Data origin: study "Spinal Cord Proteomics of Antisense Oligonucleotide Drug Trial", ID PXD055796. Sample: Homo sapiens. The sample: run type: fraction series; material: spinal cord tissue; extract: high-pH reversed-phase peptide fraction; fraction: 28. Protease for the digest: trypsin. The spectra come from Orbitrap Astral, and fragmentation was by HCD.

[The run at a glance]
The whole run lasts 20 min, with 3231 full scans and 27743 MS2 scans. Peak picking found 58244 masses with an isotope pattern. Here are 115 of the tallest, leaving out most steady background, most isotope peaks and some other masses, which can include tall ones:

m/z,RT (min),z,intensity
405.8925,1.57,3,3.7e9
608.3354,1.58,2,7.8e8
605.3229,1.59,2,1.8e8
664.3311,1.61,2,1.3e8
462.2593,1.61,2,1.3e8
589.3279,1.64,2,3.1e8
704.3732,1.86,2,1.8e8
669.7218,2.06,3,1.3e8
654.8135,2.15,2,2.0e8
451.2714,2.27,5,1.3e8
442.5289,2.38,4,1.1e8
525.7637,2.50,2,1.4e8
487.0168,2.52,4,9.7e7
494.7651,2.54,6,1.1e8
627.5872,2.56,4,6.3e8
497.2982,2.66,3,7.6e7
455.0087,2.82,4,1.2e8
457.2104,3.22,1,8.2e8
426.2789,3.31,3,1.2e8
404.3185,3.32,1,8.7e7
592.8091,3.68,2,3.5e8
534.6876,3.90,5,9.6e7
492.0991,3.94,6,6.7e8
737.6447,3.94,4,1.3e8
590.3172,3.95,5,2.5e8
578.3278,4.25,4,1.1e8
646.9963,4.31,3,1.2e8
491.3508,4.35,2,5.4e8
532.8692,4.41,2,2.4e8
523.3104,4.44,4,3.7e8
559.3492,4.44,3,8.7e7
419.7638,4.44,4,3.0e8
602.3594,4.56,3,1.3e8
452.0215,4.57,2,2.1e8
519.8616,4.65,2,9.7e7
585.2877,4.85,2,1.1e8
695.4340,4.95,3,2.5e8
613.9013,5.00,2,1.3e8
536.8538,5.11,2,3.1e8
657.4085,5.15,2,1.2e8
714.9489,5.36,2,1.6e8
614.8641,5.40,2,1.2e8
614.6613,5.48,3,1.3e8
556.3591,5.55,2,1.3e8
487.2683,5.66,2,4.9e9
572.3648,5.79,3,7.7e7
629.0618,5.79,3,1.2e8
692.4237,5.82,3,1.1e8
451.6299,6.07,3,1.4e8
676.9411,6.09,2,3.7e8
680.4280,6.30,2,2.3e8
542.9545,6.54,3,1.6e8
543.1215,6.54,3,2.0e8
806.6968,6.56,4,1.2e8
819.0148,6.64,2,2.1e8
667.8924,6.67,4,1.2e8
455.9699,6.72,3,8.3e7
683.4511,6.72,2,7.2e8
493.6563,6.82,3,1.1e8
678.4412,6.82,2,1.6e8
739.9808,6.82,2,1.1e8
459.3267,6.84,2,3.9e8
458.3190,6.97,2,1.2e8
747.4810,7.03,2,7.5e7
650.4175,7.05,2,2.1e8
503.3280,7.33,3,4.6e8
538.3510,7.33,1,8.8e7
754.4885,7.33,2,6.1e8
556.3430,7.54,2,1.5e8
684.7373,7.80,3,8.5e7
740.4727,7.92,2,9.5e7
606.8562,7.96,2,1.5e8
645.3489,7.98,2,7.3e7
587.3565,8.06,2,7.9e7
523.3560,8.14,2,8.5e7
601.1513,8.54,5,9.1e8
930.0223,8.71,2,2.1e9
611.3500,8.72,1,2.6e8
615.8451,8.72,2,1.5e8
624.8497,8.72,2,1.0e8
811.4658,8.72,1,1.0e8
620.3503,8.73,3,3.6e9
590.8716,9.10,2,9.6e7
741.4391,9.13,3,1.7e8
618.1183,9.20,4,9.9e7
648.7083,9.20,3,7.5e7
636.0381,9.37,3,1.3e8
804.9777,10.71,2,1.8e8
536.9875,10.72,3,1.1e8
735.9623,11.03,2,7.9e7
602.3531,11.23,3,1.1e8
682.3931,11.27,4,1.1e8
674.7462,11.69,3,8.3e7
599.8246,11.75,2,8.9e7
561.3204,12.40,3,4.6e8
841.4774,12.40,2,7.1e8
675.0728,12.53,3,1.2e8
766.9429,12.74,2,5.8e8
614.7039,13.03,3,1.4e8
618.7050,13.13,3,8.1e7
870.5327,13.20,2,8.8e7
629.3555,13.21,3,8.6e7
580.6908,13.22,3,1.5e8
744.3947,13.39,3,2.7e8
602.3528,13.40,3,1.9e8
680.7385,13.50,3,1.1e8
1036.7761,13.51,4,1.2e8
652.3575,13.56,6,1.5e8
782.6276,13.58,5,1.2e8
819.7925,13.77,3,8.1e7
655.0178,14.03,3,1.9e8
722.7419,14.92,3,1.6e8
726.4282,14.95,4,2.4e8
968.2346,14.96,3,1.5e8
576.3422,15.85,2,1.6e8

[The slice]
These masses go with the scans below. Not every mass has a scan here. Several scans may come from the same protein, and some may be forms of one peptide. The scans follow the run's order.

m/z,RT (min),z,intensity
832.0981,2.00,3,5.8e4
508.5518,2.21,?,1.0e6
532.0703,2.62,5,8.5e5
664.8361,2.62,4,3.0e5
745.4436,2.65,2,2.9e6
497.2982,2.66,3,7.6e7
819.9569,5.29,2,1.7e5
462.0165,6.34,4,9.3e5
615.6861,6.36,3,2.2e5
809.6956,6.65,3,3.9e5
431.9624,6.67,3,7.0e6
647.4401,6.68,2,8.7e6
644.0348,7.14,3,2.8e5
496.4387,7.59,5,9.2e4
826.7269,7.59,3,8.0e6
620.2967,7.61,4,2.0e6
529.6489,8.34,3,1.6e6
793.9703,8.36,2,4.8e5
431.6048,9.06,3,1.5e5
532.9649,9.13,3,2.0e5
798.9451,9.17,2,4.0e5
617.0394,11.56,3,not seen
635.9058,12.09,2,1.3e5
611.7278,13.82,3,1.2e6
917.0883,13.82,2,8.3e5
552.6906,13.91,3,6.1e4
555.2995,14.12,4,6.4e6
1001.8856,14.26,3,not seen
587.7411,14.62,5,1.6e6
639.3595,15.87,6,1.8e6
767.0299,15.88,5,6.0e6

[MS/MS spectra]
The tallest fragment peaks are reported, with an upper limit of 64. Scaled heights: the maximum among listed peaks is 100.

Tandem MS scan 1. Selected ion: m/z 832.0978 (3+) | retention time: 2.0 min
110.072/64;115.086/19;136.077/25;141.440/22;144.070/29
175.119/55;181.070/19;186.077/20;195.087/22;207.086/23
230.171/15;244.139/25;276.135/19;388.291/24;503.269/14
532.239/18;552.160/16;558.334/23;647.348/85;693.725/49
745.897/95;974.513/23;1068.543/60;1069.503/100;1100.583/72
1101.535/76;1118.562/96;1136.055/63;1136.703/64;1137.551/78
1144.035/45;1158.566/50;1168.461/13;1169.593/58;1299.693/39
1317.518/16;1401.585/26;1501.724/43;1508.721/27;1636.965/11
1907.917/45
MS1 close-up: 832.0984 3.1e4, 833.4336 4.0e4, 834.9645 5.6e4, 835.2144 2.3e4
Marked peaks: none
Best hit: no confident match

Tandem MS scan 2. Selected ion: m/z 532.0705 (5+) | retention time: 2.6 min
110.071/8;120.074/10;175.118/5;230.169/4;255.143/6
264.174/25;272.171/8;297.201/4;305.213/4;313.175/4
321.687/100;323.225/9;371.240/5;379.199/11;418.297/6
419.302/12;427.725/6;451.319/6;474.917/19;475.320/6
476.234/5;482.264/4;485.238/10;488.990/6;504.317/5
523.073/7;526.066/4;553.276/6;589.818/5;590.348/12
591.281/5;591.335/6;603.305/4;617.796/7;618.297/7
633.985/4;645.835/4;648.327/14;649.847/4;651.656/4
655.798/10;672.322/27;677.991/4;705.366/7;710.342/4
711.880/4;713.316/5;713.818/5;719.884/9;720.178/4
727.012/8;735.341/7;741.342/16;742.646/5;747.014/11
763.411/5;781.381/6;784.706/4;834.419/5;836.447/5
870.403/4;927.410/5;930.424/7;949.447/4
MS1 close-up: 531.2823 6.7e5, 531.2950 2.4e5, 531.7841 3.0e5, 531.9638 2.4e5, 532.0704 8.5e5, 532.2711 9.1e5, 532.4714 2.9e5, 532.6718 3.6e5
Marked peaks: y1+ (175.118); y2-NH3+ (255.143); y4++ (264.174); y2+ (272.171); cleaved tag (305.213); y5-NH3++ (313.175); y5++ (321.687); y3+ (371.240); y6++ (379.199); b1+ (418.297); y12+++ (474.917); b2+ (475.320); y8-H2O++ (476.234); y8++ (485.238); b7++ (553.276); b3+ (590.348); b8++ (617.796); b8++ iso1 (618.297); b14+++ (633.985); b15+++ (672.322); b4+ (705.366); y12++ (711.880); y19+++ (747.014); b5+ (834.419); b6+ (949.447)
Best hit: [TMTpro]-LGDDEDREPSLRPDDDRVPR
How sure: confident, 99%
From: Eukaryotic translation initiation factor 3 subunit A (EIF3A, Q14152)

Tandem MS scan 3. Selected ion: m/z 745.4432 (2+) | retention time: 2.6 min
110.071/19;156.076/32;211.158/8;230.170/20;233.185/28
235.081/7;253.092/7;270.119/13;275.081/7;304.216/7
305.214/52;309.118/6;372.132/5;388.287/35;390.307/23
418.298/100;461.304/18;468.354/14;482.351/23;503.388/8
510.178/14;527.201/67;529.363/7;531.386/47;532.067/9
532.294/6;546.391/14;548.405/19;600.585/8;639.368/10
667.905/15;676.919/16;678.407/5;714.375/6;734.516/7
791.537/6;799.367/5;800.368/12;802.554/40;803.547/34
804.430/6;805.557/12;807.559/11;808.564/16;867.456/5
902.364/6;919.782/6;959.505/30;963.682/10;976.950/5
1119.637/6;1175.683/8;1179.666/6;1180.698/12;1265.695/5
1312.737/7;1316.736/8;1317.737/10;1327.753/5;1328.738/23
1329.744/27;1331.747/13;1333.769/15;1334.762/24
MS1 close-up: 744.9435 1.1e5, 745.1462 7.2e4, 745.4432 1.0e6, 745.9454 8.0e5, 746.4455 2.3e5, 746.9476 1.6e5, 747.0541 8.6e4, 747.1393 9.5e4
Marked peaks: imm. H (110.071); y1+ (156.076); y2-NH3+ (253.092); y2+ (270.119); cleaved tag (305.214); internal-PC[Carbamidomethyl]N (372.132); a1+ (390.307); b1+ (418.298); a2+ (503.388); y4-NH3+ (510.178); y4+ (527.201); b2+ (531.386); b6++ (667.905); internal-K[TMTpro]PC[Carbamidomethyl]N (804.430); y5+ (959.505); b3+ (963.682)
Best hit: [TMTpro]-IIK[TMTpro]PC[Carbamidomethyl]NH
How sure: probable, 90%
From: Glutamate dehydrogenase 2, mitochondrial (GLUD2, P49448) (or a close relative)

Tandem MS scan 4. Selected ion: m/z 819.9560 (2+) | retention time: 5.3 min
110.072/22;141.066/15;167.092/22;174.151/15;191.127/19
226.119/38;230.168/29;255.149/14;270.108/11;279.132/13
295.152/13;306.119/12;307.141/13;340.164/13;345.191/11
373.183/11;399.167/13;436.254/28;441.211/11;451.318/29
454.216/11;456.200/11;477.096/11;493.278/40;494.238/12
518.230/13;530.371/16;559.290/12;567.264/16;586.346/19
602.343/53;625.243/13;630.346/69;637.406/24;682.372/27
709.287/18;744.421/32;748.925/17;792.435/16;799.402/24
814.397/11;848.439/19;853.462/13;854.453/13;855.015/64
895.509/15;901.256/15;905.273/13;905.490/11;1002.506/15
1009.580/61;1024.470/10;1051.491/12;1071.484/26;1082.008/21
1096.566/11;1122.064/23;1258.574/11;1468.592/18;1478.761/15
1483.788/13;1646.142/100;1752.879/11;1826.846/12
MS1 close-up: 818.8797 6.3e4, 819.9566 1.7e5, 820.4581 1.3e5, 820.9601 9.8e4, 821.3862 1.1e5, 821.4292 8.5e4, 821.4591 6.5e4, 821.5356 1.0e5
Marked peaks: imm. H (110.072); b1+ (436.254); y1+ (451.318); b2+ (493.278); y7++ (602.343); b3+ (630.346); y2+ (637.406); y4-NH3+ (895.509); b6+ (1002.506); y5+ (1009.580)
Best hit: [TMTpro]-MGHPQFWK[TMTpro]
How sure: probable, 95%
From: D-glutamate cyclase, mitochondrial (DGLUCY, Q7Z3D6)

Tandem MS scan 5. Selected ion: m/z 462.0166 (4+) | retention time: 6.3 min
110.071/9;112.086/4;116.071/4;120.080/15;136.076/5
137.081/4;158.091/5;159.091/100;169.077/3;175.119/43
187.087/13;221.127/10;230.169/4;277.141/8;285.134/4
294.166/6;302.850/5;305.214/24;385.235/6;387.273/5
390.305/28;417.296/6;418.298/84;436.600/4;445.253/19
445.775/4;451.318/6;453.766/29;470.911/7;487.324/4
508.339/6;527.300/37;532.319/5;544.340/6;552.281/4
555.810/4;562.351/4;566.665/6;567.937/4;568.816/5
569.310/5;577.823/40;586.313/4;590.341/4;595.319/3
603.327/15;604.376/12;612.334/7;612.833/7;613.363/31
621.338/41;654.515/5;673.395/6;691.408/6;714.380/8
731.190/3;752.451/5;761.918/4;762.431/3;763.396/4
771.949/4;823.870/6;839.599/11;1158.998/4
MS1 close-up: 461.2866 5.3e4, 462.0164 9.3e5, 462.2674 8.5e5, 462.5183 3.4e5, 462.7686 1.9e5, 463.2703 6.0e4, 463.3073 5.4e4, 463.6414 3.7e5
Marked peaks: imm. H (110.071); imm. R-NH3 (112.086); imm. F (120.080); y1-NH3+ (158.091); imm. W (159.091); y1+ (175.119); internal-FH (285.134); internal-HR (294.166); y7+++ (302.850); cleaved tag (305.214); y6++ (385.235); y3+ (387.273); a1+ (390.305); b1+ (418.298); y7-NH3++ (445.253); y7++ (453.766); y8++ (527.300); y9-H2O++ (568.816); y9-NH3++ (569.310); y9++ (577.823); b2+ (604.376); y10-H2O++ (612.334); y10-NH3++ (612.833); y5+ (613.363); y10++ (621.338); b3-H2O+ (673.395); b3+ (691.408); y11++ (714.380)
Best hit: [TMTpro]-LWSTFHRPELVR
How sure: confident, 99%
From: Aldo-keto reductase family 1 member C3 (AKR1C3, P42330)

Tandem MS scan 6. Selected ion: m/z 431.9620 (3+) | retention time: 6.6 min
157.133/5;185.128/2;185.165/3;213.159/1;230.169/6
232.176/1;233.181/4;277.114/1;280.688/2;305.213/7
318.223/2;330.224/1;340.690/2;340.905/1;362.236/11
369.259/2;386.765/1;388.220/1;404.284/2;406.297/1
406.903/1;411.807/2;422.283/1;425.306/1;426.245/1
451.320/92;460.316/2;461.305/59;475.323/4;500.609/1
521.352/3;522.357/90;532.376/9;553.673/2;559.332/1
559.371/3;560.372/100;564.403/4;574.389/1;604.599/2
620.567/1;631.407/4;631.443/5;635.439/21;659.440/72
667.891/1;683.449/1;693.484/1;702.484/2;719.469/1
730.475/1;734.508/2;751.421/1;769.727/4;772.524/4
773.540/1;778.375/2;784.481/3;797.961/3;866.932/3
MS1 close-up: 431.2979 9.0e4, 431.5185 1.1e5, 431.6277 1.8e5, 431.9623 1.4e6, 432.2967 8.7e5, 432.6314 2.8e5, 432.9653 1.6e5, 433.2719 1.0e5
Marked peaks: internal-LA-CO (157.133); internal-LA (185.128); internal-VL-CO (185.165); internal-VL (213.159); cleaved tag (305.213); y3++ (318.223); b1+ (362.236); y1+ (451.320); b2+ (461.305); y2+ (522.357); a3+ (532.376); b3+ (560.372); a4+ (631.443); y3+ (635.439); b4+ (659.440); y4+ (734.508); b5+ (772.524)
Best hit: [TMTpro]-GVVVLAK[TMTpro]
How sure: confident, 98%
From: Aldo-keto reductase family 1 member C3 (AKR1C3, P42330) (or a close relative)

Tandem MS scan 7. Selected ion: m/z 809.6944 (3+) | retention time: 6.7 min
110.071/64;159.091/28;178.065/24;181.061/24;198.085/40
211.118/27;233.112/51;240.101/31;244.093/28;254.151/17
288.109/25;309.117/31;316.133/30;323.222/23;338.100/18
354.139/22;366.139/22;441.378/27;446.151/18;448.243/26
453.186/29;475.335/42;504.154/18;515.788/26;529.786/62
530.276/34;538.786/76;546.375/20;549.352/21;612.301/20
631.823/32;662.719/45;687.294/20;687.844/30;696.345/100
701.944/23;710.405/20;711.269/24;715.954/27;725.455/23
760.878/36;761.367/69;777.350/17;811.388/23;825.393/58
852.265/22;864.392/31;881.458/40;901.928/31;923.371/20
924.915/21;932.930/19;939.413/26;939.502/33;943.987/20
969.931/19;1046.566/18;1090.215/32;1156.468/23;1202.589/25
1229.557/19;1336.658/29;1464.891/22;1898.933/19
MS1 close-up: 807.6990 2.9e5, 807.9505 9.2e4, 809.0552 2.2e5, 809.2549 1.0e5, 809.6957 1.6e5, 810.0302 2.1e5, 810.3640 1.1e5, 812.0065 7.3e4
Marked peaks: imm. H (110.071); imm. W (159.091); y2+ (233.112); internal-HWE (453.186); b6-H2O++ (529.786); b6-NH3++ (530.276); b6++ (538.786); b7++ (631.823); b8-NH3++ (687.844); b8++ (696.345); b3+ (710.405); b9++ (760.878); b10++ (825.393); b5+ (939.502); b12++ (969.931)
Best hit: [TMTpro]-EYLQTHWEEEEC[Carbamidomethyl]QQDV
How sure: confident, 99%
From: Enolase-phosphatase E1 (ENOPH1, Q9UHY7)

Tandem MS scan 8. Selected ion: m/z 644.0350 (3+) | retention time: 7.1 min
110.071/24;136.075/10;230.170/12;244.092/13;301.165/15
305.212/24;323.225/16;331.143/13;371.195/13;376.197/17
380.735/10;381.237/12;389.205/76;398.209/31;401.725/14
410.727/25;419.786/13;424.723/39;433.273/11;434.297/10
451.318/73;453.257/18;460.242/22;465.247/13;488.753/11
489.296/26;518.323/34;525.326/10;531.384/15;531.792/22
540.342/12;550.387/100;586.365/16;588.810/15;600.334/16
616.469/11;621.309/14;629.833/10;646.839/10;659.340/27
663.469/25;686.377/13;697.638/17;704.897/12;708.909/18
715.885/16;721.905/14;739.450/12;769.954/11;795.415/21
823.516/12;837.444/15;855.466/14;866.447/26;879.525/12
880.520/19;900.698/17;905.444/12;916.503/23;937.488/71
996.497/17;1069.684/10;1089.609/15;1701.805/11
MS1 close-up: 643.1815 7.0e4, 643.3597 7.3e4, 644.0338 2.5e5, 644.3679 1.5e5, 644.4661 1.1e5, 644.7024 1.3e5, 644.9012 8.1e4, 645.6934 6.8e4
Marked peaks: cleaved tag (305.212); internal-LGC[Carbamidomethyl] (331.143); y1-NH3+ (434.297); y1+ (451.318); y2+ (550.387); y3+ (663.469); b6+ (795.415); b7+ (866.447); y5+ (880.520); b8+ (937.488)
Best hit: [TMTpro]-STSGGTAALGC[Carbamidomethyl]LVK[TMTpro]
How sure: confident, 99%
From: Immunoglobulin gamma-1 heavy chain (P0DOX5) (or a close relative)

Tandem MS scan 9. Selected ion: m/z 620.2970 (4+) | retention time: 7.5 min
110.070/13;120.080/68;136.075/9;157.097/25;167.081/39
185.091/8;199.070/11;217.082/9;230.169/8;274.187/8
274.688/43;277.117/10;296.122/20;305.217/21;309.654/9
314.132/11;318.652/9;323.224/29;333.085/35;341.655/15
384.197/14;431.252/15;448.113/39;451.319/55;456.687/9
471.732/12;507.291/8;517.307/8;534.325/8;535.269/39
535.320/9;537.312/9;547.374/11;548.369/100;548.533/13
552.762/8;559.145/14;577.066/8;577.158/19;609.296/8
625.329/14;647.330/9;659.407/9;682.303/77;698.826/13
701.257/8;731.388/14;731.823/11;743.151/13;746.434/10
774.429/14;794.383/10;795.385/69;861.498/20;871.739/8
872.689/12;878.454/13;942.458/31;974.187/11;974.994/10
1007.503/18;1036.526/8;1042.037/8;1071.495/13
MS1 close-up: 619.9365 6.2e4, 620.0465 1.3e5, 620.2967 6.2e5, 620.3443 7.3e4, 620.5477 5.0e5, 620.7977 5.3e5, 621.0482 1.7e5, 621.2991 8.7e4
Marked peaks: imm. F (120.080); internal-PS-CO (157.097); internal-PS-H2O (167.081); internal-PS (185.091); internal-SE-H2O (199.070); internal-SE (217.082); y2++ (274.688); internal-FE (277.117); internal-PSE-H2O (296.122); internal-PSE (314.132); internal-DC[Carbamidomethyl]G (333.085); y5++ (431.252); internal-DC[Carbamidomethyl]GD (448.113); y1+ (451.319); b2+ (535.269); y2+ (548.369); y3-H2O+ (659.407); b3+ (682.303); b4-CH4SO+ (731.388); y4-H2O+ (746.434); b4+ (795.385); y5+ (861.498); b5-CH4SO+ (878.454); b5+ (942.458); b6-CH4SO+ (1007.503); b6+ (1071.495)
Best hit: [TMTpro]-DDM[Oxidation]IFEDC[Carbamidomethyl]GDVPSEPK[TMTpro]
How sure: confident, 99%
From: Sodium/potassium-transporting ATPase subunit beta-1 (ATP1B1, P05026)

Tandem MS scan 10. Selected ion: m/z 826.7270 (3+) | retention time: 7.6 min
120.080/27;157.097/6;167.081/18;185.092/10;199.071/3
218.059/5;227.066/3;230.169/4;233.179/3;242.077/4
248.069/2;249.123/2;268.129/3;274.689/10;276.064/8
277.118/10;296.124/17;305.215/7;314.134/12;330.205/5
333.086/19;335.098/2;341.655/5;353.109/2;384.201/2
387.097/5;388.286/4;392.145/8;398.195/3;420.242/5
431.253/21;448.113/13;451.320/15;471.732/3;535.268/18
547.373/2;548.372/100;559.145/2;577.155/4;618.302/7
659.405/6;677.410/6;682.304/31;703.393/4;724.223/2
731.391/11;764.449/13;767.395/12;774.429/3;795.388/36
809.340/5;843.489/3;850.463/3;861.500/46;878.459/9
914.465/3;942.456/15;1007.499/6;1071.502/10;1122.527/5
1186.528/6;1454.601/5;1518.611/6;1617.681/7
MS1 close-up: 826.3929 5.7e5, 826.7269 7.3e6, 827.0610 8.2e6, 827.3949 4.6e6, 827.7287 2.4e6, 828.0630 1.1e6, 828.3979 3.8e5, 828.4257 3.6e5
The same neutral mass as scan 9, in a different charge state and at about the same time. Recurring here: that scan's b4+, b5+, b6+, y1+, y2+, y2++, y5+ and y5++.
Marked peaks: imm. F (120.080); internal-PS-CO (157.097); internal-PS-H2O (167.081); internal-PS (185.092); internal-C[Carbamidomethyl]G (218.059); internal-DC[Carbamidomethyl]-CO (248.069); internal-FE-CO (249.123); y2++ (274.689); internal-DC[Carbamidomethyl] (276.064); internal-FE (277.118); internal-PSE-H2O (296.124); cleaved tag (305.215); internal-PSE (314.134); y3-H2O++ (330.205); internal-DC[Carbamidomethyl]G (333.086); internal-FED (392.145); b1+ (420.242); y5++ (431.253); internal-DC[Carbamidomethyl]GD (448.113); y1+ (451.320); b2+ (535.268); y2+ (548.372); b3-CH4SO+ (618.302); y3-H2O+ (659.405); y3+ (677.410); b3+ (682.304); b4-CH4SO+ (731.391); y4+ (764.449); a4+ (767.395); b4+ (795.388); y5-H2O+ (843.489); y5+ (861.500); b5-CH4SO+ (878.459); a5+ (914.465); b5+ (942.456); b6-CH4SO+ (1007.499); b6+ (1071.502); b7-CH4SO+ (1122.527); b7+ (1186.528); b10-CH4SO+ (1454.601); b10+ (1518.611); b11+ (1617.681)
Best hit: [TMTpro]-DDM[Oxidation]IFEDC[Carbamidomethyl]GDVPSEPK[TMTpro]
How sure: confident, 99%
From: Sodium/potassium-transporting ATPase subunit beta-1 (ATP1B1, P05026)

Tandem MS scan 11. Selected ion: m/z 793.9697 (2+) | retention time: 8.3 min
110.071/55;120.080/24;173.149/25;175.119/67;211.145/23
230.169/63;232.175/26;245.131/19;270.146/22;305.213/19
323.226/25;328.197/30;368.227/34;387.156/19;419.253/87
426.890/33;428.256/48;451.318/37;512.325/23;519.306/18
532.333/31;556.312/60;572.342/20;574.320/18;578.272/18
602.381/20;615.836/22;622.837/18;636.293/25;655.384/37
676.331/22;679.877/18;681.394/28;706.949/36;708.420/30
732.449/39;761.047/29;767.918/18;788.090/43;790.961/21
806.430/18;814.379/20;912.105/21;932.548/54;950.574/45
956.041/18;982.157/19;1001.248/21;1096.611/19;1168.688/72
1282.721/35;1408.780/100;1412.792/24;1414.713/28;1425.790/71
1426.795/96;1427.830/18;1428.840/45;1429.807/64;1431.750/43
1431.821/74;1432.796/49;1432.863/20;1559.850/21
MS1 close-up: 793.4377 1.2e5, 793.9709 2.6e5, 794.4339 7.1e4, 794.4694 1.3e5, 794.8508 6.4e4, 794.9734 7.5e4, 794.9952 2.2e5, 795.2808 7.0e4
Marked peaks: imm. H (110.071); imm. F (120.080); y1+ (175.119); cleaved tag (305.213); y3-NH3+ (368.227); b1+ (419.253); b5++ (428.256); b7-H2O++ (519.306); y4+ (532.333); b2+ (556.312); b3+ (655.384); y6+ (732.449); y8+ (932.548); b6-H2O+ (950.574); y10+ (1168.688); b9-NH3+ (1282.721)
Best hit: [TMTpro]-NHVLSLSFPIR
How sure: confident, 98%
From: Glutamate dehydrogenase 2, mitochondrial (GLUD2, P49448) (or a close relative)

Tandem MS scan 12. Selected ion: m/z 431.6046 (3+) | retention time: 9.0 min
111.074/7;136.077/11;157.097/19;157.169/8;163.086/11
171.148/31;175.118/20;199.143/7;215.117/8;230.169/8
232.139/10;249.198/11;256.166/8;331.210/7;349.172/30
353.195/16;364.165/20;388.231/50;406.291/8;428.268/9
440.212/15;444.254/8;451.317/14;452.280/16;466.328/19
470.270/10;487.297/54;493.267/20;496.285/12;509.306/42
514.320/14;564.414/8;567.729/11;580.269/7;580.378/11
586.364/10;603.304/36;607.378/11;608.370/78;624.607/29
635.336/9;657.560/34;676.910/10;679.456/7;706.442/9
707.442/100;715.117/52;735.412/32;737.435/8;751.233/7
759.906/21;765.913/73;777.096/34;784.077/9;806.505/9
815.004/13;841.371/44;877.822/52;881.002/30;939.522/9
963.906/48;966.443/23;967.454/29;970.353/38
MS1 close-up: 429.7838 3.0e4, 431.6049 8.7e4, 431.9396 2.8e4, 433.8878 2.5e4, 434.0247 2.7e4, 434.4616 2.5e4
Marked peaks: y1+ (175.118); y2-NH3+ (215.117); y2+ (232.139); internal-GVV (256.166); y3+ (331.210); y4+ (388.231); b1+ (452.280); y5-NH3+ (470.270); y5+ (487.297); b2+ (509.306); a3+ (580.378); y6+ (586.364); b3+ (608.370); b4+ (707.442); b5+ (806.505)
Best hit: [TMTpro]-FGVVVVGVGR
How sure: confident, 99%
From: Biliverdin reductase A (BLVRA, P53004)

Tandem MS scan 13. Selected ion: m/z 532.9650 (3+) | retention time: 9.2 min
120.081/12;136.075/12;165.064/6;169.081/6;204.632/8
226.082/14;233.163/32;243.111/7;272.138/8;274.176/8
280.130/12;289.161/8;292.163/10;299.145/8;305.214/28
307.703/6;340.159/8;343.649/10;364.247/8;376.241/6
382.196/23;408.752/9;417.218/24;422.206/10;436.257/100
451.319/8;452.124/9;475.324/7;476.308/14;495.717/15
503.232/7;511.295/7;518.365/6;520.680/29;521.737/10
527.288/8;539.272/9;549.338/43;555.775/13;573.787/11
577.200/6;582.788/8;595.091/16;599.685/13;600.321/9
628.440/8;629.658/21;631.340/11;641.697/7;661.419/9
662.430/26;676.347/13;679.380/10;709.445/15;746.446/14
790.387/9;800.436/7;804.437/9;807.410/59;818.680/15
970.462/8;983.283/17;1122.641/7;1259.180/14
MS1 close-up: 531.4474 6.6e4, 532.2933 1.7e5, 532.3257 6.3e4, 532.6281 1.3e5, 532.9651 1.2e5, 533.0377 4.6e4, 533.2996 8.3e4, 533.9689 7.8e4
Marked peaks: imm. Y (136.075); y2-NH3+ (272.138); y2+ (289.161); cleaved tag (305.214); y3+ (417.218); b1+ (436.257); p-NH3+++ (527.288); b2+ (549.338); b3+ (662.430); y5-NH3+ (676.347); y6-NH3+ (790.387); y6+ (807.410)
Best hit: [TMTpro]-MLLQNYLQNR
How sure: confident, 98%
From: Inositol 1,4,5-trisphosphate-gated calcium channel ITPR3 (ITPR3, Q14573)

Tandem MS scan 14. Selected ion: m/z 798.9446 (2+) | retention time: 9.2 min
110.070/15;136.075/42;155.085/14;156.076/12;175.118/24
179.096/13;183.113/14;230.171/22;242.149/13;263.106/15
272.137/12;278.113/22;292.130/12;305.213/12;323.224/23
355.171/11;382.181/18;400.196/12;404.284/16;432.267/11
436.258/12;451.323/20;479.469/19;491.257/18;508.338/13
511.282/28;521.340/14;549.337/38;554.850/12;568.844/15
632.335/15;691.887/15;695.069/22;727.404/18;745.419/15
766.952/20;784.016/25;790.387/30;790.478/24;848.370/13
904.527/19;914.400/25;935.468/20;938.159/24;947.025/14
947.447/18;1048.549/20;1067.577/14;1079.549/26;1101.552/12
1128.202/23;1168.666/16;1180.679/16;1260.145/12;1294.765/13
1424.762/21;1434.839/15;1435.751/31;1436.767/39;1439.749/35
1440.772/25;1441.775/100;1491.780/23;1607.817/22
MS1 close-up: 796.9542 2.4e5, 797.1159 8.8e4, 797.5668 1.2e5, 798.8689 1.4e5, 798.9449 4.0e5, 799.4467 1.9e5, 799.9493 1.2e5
Marked peaks: imm. Y (136.075); y1+ (175.118); y2-NH3+ (272.137); cleaved tag (305.213); y3-NH3+ (400.196); b1+ (436.258); a2+ (521.340); b2+ (549.337); y6-NH3+ (790.387); b4+ (790.478); b5+ (904.527); y7+ (935.468); y8+ (1048.549); b6+ (1067.577); b7+ (1180.679)
Best hit: [TMTpro]-MLLQNYLQNR
How sure: confident, 99%
From: Inositol 1,4,5-trisphosphate-gated calcium channel ITPR3 (ITPR3, Q14573)

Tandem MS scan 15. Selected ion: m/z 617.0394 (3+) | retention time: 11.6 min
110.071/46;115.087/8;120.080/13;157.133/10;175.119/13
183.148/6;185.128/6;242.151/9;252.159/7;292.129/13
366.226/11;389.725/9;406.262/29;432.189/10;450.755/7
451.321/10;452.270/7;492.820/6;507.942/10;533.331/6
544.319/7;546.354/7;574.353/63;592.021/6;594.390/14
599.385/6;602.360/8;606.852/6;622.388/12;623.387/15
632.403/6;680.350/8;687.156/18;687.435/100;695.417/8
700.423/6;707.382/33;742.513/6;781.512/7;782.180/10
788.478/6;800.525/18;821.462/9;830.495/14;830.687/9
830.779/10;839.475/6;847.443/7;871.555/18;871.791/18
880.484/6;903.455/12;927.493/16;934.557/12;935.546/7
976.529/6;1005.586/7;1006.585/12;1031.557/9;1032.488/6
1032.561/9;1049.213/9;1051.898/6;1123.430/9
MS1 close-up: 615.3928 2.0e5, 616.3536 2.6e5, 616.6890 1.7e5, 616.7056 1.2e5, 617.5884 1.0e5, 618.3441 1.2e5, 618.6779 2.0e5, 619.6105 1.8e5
Marked peaks: y1+ (175.119); b1+ (406.262); a3+ (546.354); b3+ (574.353); b4+ (687.435); b5+ (800.525); y6-NH3+ (847.443); b6+ (871.555); y8-NH3+ (1031.557); y8-NH3+ iso1 (1032.561)
Best hit: [TMTpro]-TPALIALRYQLQ[Deamidated]R via the M+1 peak
How sure: possible, 60%
Other candidates: [TMTpro]-TPALIALRYQ[Deamidated]LQR via the M+1 peak, unlikely, 25%
From: Aldo-keto reductase family 1 member C3 (AKR1C3, P42330) (or a close relative)

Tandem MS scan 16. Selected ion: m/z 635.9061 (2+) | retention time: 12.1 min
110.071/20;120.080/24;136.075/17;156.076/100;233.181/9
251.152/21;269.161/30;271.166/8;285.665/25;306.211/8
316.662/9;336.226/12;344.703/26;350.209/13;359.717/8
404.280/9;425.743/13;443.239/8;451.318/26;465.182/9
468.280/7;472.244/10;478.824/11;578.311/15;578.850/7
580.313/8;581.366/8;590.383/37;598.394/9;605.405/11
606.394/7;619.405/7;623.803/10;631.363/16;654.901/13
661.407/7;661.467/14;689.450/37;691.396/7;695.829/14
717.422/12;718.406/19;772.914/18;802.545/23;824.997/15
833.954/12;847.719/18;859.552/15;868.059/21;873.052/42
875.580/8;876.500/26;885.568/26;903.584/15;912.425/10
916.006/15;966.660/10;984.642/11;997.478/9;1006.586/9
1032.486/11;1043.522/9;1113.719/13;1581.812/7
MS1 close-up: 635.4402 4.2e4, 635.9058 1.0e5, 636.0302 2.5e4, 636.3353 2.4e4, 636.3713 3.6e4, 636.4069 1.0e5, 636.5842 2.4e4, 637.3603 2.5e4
Marked peaks: imm. H (110.071); y1+ (156.076); y2-H2O+ (251.152); y2+ (269.161); b1+ (404.280); b3+ (590.383); b4+ (689.450); b5+ (802.545); b6-H2O+ (885.568); b6+ (903.584); b7-H2O+ (984.642)
Best hit: [TMTpro]-VVSVLTVLH
How sure: confident, 99%
From: Immunoglobulin gamma-1 heavy chain (P0DOX5) (or a close relative)

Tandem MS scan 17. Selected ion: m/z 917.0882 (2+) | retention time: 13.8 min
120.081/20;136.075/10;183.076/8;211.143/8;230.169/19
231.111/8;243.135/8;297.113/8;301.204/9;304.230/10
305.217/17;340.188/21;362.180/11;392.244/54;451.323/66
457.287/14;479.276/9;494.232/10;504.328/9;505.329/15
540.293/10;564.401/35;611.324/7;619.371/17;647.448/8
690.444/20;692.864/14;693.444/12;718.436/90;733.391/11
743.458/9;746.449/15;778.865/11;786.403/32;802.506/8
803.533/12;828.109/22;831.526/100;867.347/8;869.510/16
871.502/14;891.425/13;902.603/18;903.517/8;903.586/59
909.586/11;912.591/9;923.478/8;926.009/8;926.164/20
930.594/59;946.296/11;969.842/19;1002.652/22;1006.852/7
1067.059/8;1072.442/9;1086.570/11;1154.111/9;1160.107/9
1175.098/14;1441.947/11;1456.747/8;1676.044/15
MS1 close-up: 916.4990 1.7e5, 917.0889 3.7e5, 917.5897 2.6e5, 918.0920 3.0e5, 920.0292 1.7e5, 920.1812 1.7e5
Marked peaks: internal-PL (211.143); internal-LE (243.135); internal-PLE (340.188); b1+ (392.244); y1+ (451.323); b2+ (505.329); y2+ (564.401); b4+ (619.371); a5+ (690.444); y3+ (693.444); b5+ (718.436); a6+ (803.533); b6+ (831.526); a7+ (902.603); y5+ (903.586); b7-H2O+ (912.591); b7+ (930.594); y6+ (1002.652); y11+ (1441.947)
Best hit: [TMTpro]-SIGGVLVPLELK[TMTpro]
How sure: confident, 99%
From: CB1 cannabinoid receptor-interacting protein 1 (CNRIP1, Q96F85)

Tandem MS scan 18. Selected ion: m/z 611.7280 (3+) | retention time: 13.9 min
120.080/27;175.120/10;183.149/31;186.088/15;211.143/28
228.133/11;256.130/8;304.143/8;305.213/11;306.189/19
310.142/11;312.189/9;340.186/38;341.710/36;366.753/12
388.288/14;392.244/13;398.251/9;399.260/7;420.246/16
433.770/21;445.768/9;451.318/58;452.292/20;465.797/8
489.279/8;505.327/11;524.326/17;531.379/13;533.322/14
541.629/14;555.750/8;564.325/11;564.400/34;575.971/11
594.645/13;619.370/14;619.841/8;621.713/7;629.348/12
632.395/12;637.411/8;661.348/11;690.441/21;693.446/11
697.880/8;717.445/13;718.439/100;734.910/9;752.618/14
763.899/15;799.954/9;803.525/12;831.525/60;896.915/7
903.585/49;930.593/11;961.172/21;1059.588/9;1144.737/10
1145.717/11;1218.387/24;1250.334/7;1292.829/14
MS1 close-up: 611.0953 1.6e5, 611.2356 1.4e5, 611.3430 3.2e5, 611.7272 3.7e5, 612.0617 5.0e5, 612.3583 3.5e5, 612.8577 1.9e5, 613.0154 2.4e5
Same neutral mass as scan 17, in a different charge state and at about the same time. Recurring here: scan 17's b4+, b5+, b6+, b7+, y1+, y2+, y3+ and y5+.
Marked peaks: internal-IGG (228.133); cleaved tag (305.213); internal-PLE (340.186); b1+ (392.244); y1+ (451.318); y5++ (452.292); b2+ (505.327); y2+ (564.400); b4+ (619.370); a5+ (690.441); y3+ (693.446); b5+ (718.439); a6+ (803.525); b6+ (831.525); y5+ (903.585); b7+ (930.593)
Best hit: [TMTpro]-SIGGVLVPLELK[TMTpro]
How sure: confident, 99%
From: CB1 cannabinoid receptor-interacting protein 1 (CNRIP1, Q96F85)

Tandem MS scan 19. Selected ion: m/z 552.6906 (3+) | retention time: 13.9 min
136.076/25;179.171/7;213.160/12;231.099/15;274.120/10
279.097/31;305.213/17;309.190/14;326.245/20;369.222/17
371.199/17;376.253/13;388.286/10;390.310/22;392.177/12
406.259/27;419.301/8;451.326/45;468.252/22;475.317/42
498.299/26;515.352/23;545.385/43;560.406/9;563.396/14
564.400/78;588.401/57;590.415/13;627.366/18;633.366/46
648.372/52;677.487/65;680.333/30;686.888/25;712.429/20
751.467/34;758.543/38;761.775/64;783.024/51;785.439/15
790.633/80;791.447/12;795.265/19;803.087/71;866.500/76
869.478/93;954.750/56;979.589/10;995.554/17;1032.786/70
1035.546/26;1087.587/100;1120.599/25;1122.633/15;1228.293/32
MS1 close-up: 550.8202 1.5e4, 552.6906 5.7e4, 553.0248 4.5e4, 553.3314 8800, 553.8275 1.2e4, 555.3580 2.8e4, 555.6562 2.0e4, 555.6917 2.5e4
Marked peaks: imm. Y (136.076); cleaved tag (305.213); a1+ (390.310); y1+ (451.326); b2+ (475.317); y2+ (564.400); y3+ (677.487); b5+ (866.500); b6+ (979.589)
Best hit: [TMTpro]-LGVYELLLK[TMTpro]
How sure: confident, 98%
From: Inter-alpha-trypsin inhibitor heavy chain H4 (ITIH4, Q14624)

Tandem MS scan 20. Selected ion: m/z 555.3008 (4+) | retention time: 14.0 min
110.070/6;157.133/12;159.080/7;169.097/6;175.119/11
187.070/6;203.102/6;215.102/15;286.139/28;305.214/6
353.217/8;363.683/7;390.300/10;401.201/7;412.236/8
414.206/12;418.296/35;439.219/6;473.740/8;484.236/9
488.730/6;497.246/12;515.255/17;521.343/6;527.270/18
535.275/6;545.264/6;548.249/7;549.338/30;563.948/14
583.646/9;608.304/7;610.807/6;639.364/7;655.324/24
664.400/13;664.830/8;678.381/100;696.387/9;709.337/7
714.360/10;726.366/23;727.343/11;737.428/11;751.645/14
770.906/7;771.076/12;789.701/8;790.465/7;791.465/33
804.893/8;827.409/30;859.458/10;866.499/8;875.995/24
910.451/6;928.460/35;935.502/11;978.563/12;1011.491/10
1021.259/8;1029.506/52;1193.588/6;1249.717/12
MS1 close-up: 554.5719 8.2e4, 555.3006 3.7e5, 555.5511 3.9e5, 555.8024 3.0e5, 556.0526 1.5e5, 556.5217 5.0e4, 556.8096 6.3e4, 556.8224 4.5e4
Marked peaks: imm. H (110.070); y1+ (175.119); internal-DA (187.070); internal-TT (203.102); internal-VD (215.102); internal-VDA (286.139); cleaved tag (305.214); y6++ (363.683); a1+ (390.300); internal-DAIT (401.201); y7++ (414.206); b1+ (418.296); y9++ (515.255); a2+ (521.343); y4+ (527.270); b2+ (549.338); y5+ (655.324); y12++ (664.830); b3+ (678.381); y6-NH3+ (709.337); y13++ (714.360); y6+ (726.366); y14++ (770.906); b4+ (791.465); y7+ (827.409); y8-H2O+ (910.451); y8+ (928.460); y9-H2O+ (1011.491); y9+ (1029.506)
Best hit: [TMTpro]-IMEIVDAITTTAQSHQR
How sure: confident, 98%
From: ATP-dependent 6-phosphofructokinase, muscle type (PFKM, P08237)

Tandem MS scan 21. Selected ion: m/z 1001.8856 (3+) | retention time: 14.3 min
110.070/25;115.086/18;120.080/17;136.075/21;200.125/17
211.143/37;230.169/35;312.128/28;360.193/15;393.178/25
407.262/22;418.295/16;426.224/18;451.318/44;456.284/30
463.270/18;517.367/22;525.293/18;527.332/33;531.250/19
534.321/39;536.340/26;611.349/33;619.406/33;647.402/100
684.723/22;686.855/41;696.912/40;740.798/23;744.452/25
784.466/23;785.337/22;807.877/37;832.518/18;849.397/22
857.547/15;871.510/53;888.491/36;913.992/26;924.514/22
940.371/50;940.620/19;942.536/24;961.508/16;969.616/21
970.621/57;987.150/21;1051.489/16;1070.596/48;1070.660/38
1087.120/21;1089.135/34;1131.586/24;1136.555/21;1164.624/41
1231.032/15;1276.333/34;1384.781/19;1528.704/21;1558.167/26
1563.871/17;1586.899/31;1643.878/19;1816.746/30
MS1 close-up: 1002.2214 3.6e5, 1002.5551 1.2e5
Marked peaks: imm. F (120.080); imm. Y (136.075); internal-TYQ (393.178); y1+ (451.318); b2+ (534.321); y2+ (611.349); a3+ (619.406); b3+ (647.402); b4+ (744.452); b5+ (857.547); y4+ (871.510); y5+ (942.536); b6+ (970.621); y6+ (1070.596); b12+ (1563.871)
Best hit: [TMTpro]-TQIPILTYQGGSVEAAQAFLC[Carbamidomethyl]K[TMTpro]
How sure: confident, 99%
From: D-glutamate cyclase, mitochondrial (DGLUCY, Q7Z3D6)

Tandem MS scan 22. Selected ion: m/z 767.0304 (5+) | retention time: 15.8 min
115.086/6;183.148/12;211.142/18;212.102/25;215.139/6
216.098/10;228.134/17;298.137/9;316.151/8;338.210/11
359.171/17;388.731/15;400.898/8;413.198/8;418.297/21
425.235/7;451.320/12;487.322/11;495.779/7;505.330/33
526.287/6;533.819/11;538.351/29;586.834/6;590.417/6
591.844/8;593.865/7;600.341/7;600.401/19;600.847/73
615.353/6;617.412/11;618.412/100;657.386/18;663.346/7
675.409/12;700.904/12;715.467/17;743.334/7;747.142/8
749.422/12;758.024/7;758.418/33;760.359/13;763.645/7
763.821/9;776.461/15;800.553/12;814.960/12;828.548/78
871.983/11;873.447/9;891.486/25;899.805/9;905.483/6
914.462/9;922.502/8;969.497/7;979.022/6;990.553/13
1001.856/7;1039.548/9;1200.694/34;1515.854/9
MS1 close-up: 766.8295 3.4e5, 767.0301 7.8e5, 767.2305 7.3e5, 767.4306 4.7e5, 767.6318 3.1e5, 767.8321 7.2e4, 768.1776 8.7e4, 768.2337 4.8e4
Marked peaks: internal-LP-CO (183.148); internal-LP (211.142); internal-PN (212.102); internal-TN (216.098); internal-NL (228.134); internal-SLN[Deamidated]-H2O (298.137); internal-SLN[Deamidated] (316.151); y3++ (338.210); internal-PNF (359.171); y4++ (388.731); y8+++ (400.898); b1+ (418.297); internal-PLVD (425.235); y1+ (451.320); b2-H2O+ (487.322); y6++ (495.779); b2+ (505.330); internal-PLVDT (526.287); y2+ (538.351); a3+ (590.417); y8-H2O++ (591.844); b3-H2O+ (600.401); y8++ (600.847); b3+ (618.412); y9++ (657.386); internal-PLVDTH (663.346); y3+ (675.409); y10++ (700.904); b4+ (715.467); y11-H2O++ (749.422); y11++ (758.418); y4+ (776.461); a5+ (800.553); y12++ (814.960); b5+ (828.548); y13++ (871.983); y5+ (891.486); y14++ (922.502); y6+ (990.553); y8+ (1200.694)
Best hit: [TMTpro]-ISLPLPNFSSLN[Deamidated]LRETNLDSLPLVDTHSK[TMTpro] via the M+1 peak
How sure: possible, 55%
Other candidates: [TMTpro]-ISLPLPN[Deamidated]FSSLNLRETNLDSLPLVDTHSK[TMTpro] via the M+1 peak, unlikely, 20%; [TMTpro]-ISLPLPNFSSLNLRETN[Deamidated]LDSLPLVDTHSK[TMTpro] via the M+1 peak, unlikely, 10%; [TMTpro]-ISLPLPNFSSLNLRETNLDSLPLVDTHSK[TMTpro] via the M+2 peak, unlikely, 5%
Deamidation and a 13C precursor both add about 1 Da.
From: Vimentin (VIM, P08670)

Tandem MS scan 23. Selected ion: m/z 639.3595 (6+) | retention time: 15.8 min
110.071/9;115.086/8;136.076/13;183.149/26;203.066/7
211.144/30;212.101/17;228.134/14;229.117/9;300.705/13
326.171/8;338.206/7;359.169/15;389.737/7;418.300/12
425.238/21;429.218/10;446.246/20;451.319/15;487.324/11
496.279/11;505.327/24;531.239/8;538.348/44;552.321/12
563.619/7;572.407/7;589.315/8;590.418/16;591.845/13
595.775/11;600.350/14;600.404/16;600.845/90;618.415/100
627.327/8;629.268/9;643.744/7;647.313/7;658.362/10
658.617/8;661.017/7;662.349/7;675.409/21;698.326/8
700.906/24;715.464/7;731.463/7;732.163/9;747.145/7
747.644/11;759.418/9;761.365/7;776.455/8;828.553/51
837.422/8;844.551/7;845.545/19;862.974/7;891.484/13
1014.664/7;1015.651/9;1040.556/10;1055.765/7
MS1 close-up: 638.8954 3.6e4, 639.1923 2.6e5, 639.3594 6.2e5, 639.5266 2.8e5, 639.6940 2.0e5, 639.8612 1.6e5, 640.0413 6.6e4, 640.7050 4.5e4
Marked peaks: imm. H (110.071); internal-LP-CO (183.149); internal-DS (203.066); internal-LP (211.144); internal-PN (212.101); internal-LN (228.134); internal-N[Deamidated]L (229.117); y3++ (338.206); internal-PNF (359.169); b1+ (418.300); internal-PLVD (425.238); y5++ (446.246); y1+ (451.319); b2-H2O+ (487.324); b2+ (505.327); y2+ (538.348); y7++ (552.321); a3+ (590.418); y8-H2O++ (591.845); b3-H2O+ (600.404); y8++ (600.845); b3+ (618.415); y3+ (675.409); y10++ (700.906); b4+ (715.464); y4-NH3+ (759.418); y4+ (776.455); b5+ (828.553); y5+ (891.484)
Best hit: [TMTpro]-ISLPLPNFSSLNLRETN[Deamidated]LDSLPLVDTHSK[TMTpro] via the M+1 peak
How sure: unlikely, 35%
Other candidates: [TMTpro]-ISLPLPNFSSLN[Deamidated]LRETNLDSLPLVDTHSK[TMTpro] via the M+1 peak, unlikely, 30%; [TMTpro]-ISLPLPN[Deamidated]FSSLNLRETNLDSLPLVDTHSK[TMTpro] via the M+1 peak, unlikely, 25%
From: Vimentin (VIM, P08670)

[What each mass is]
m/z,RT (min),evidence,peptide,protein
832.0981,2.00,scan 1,unknown,-
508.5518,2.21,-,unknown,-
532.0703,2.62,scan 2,[TMTpro]-LGDDEDREPSLRPDDDRVPR,EIF3A
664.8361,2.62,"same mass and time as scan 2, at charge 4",[TMTpro]-LGDDEDREPSLRPDDDRVPR,EIF3A
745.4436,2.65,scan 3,[TMTpro]-IIK[TMTpro]PC[Carbamidomethyl]NH,GLUD2 (or a close relative)
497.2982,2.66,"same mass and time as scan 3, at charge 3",[TMTpro]-IIK[TMTpro]PC[Carbamidomethyl]NH,GLUD2 (or a close relative)
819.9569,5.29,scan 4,[TMTpro]-MGHPQFWK[TMTpro],DGLUCY
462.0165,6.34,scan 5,[TMTpro]-LWSTFHRPELVR,AKR1C3
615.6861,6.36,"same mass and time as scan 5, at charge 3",[TMTpro]-LWSTFHRPELVR,AKR1C3
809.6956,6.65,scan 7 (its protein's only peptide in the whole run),[TMTpro]-EYLQTHWEEEEC[Carbamidomethyl]QQDV,ENOPH1 (rests on one peptide)
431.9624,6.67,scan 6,[TMTpro]-GVVVLAK[TMTpro],AKR1C3 (or a close relative)
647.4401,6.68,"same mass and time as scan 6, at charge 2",[TMTpro]-GVVVLAK[TMTpro],AKR1C3 (or a close relative)
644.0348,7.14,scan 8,[TMTpro]-STSGGTAALGC[Carbamidomethyl]LVK[TMTpro],Immunoglobulin gamma-1 heavy chain (P0DOX5) (or a close relative)
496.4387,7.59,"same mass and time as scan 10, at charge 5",[TMTpro]-DDM[Oxidation]IFEDC[Carbamidomethyl]GDVPSEPK[TMTpro],ATP1B1
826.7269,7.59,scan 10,[TMTpro]-DDM[Oxidation]IFEDC[Carbamidomethyl]GDVPSEPK[TMTpro],ATP1B1
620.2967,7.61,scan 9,[TMTpro]-DDM[Oxidation]IFEDC[Carbamidomethyl]GDVPSEPK[TMTpro],ATP1B1
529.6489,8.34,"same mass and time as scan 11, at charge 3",[TMTpro]-NHVLSLSFPIR,GLUD2 (or a close relative)
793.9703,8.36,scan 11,[TMTpro]-NHVLSLSFPIR,GLUD2 (or a close relative)
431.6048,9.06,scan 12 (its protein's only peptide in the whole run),[TMTpro]-FGVVVVGVGR,BLVRA (rests on one peptide)
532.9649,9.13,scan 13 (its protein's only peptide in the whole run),[TMTpro]-MLLQNYLQNR,ITPR3 (rests on one peptide)
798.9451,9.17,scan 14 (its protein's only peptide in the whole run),[TMTpro]-MLLQNYLQNR,ITPR3 (rests on one peptide)
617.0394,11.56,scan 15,[TMTpro]-TPALIALRYQLQ[Deamidated]R via the M+1 peak (uncertain),AKR1C3 (or a close relative)
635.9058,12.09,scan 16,[TMTpro]-VVSVLTVLH,Immunoglobulin gamma-1 heavy chain (P0DOX5) (or a close relative)
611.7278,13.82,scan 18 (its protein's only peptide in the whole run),[TMTpro]-SIGGVLVPLELK[TMTpro],CNRIP1 (rests on one peptide)
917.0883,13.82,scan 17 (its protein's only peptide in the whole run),[TMTpro]-SIGGVLVPLELK[TMTpro],CNRIP1 (rests on one peptide)
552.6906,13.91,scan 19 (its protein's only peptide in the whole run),[TMTpro]-LGVYELLLK[TMTpro],ITIH4 (rests on one peptide)
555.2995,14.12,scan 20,[TMTpro]-IMEIVDAITTTAQSHQR,PFKM
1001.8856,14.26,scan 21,[TMTpro]-TQIPILTYQGGSVEAAQAFLC[Carbamidomethyl]K[TMTpro],DGLUCY
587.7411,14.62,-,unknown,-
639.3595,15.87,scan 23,[TMTpro]-ISLPLPNFSSLNLRETN[Deamidated]LDSLPLVDTHSK[TMTpro] via the M+1 peak (uncertain),VIM
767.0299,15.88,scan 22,[TMTpro]-ISLPLPNFSSLN[Deamidated]LRETNLDSLPLVDTHSK[TMTpro] via the M+1 peak (uncertain),VIM

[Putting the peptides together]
- Scans 3 and 11: 2 peptides of Glutamate dehydrogenase 2, mitochondrial (GLUD2, P49448). These scans cover residues 108-123 of its 558 residues. Each could also come from a close relative.
- Scans 4 and 21: 2 peptides of D-glutamate cyclase, mitochondrial (DGLUCY, Q7Z3D6). These scans cover residues 87-94 and 398-419 of its 616 residues.
- Scans 5, 6 and 15: 3 peptides of Aldo-keto reductase family 1 member C3 (AKR1C3, P42330). These scans cover residues 85-96 and 251-270 of its 323 residues. 2 of the peptides could also come from a close relative.
- Scans 8 and 16: 2 peptides of Immunoglobulin gamma-1 heavy chain (P0DOX5). These scans cover residues 136-149 and 304-312 of its 449 residues. Each could also come from a close relative.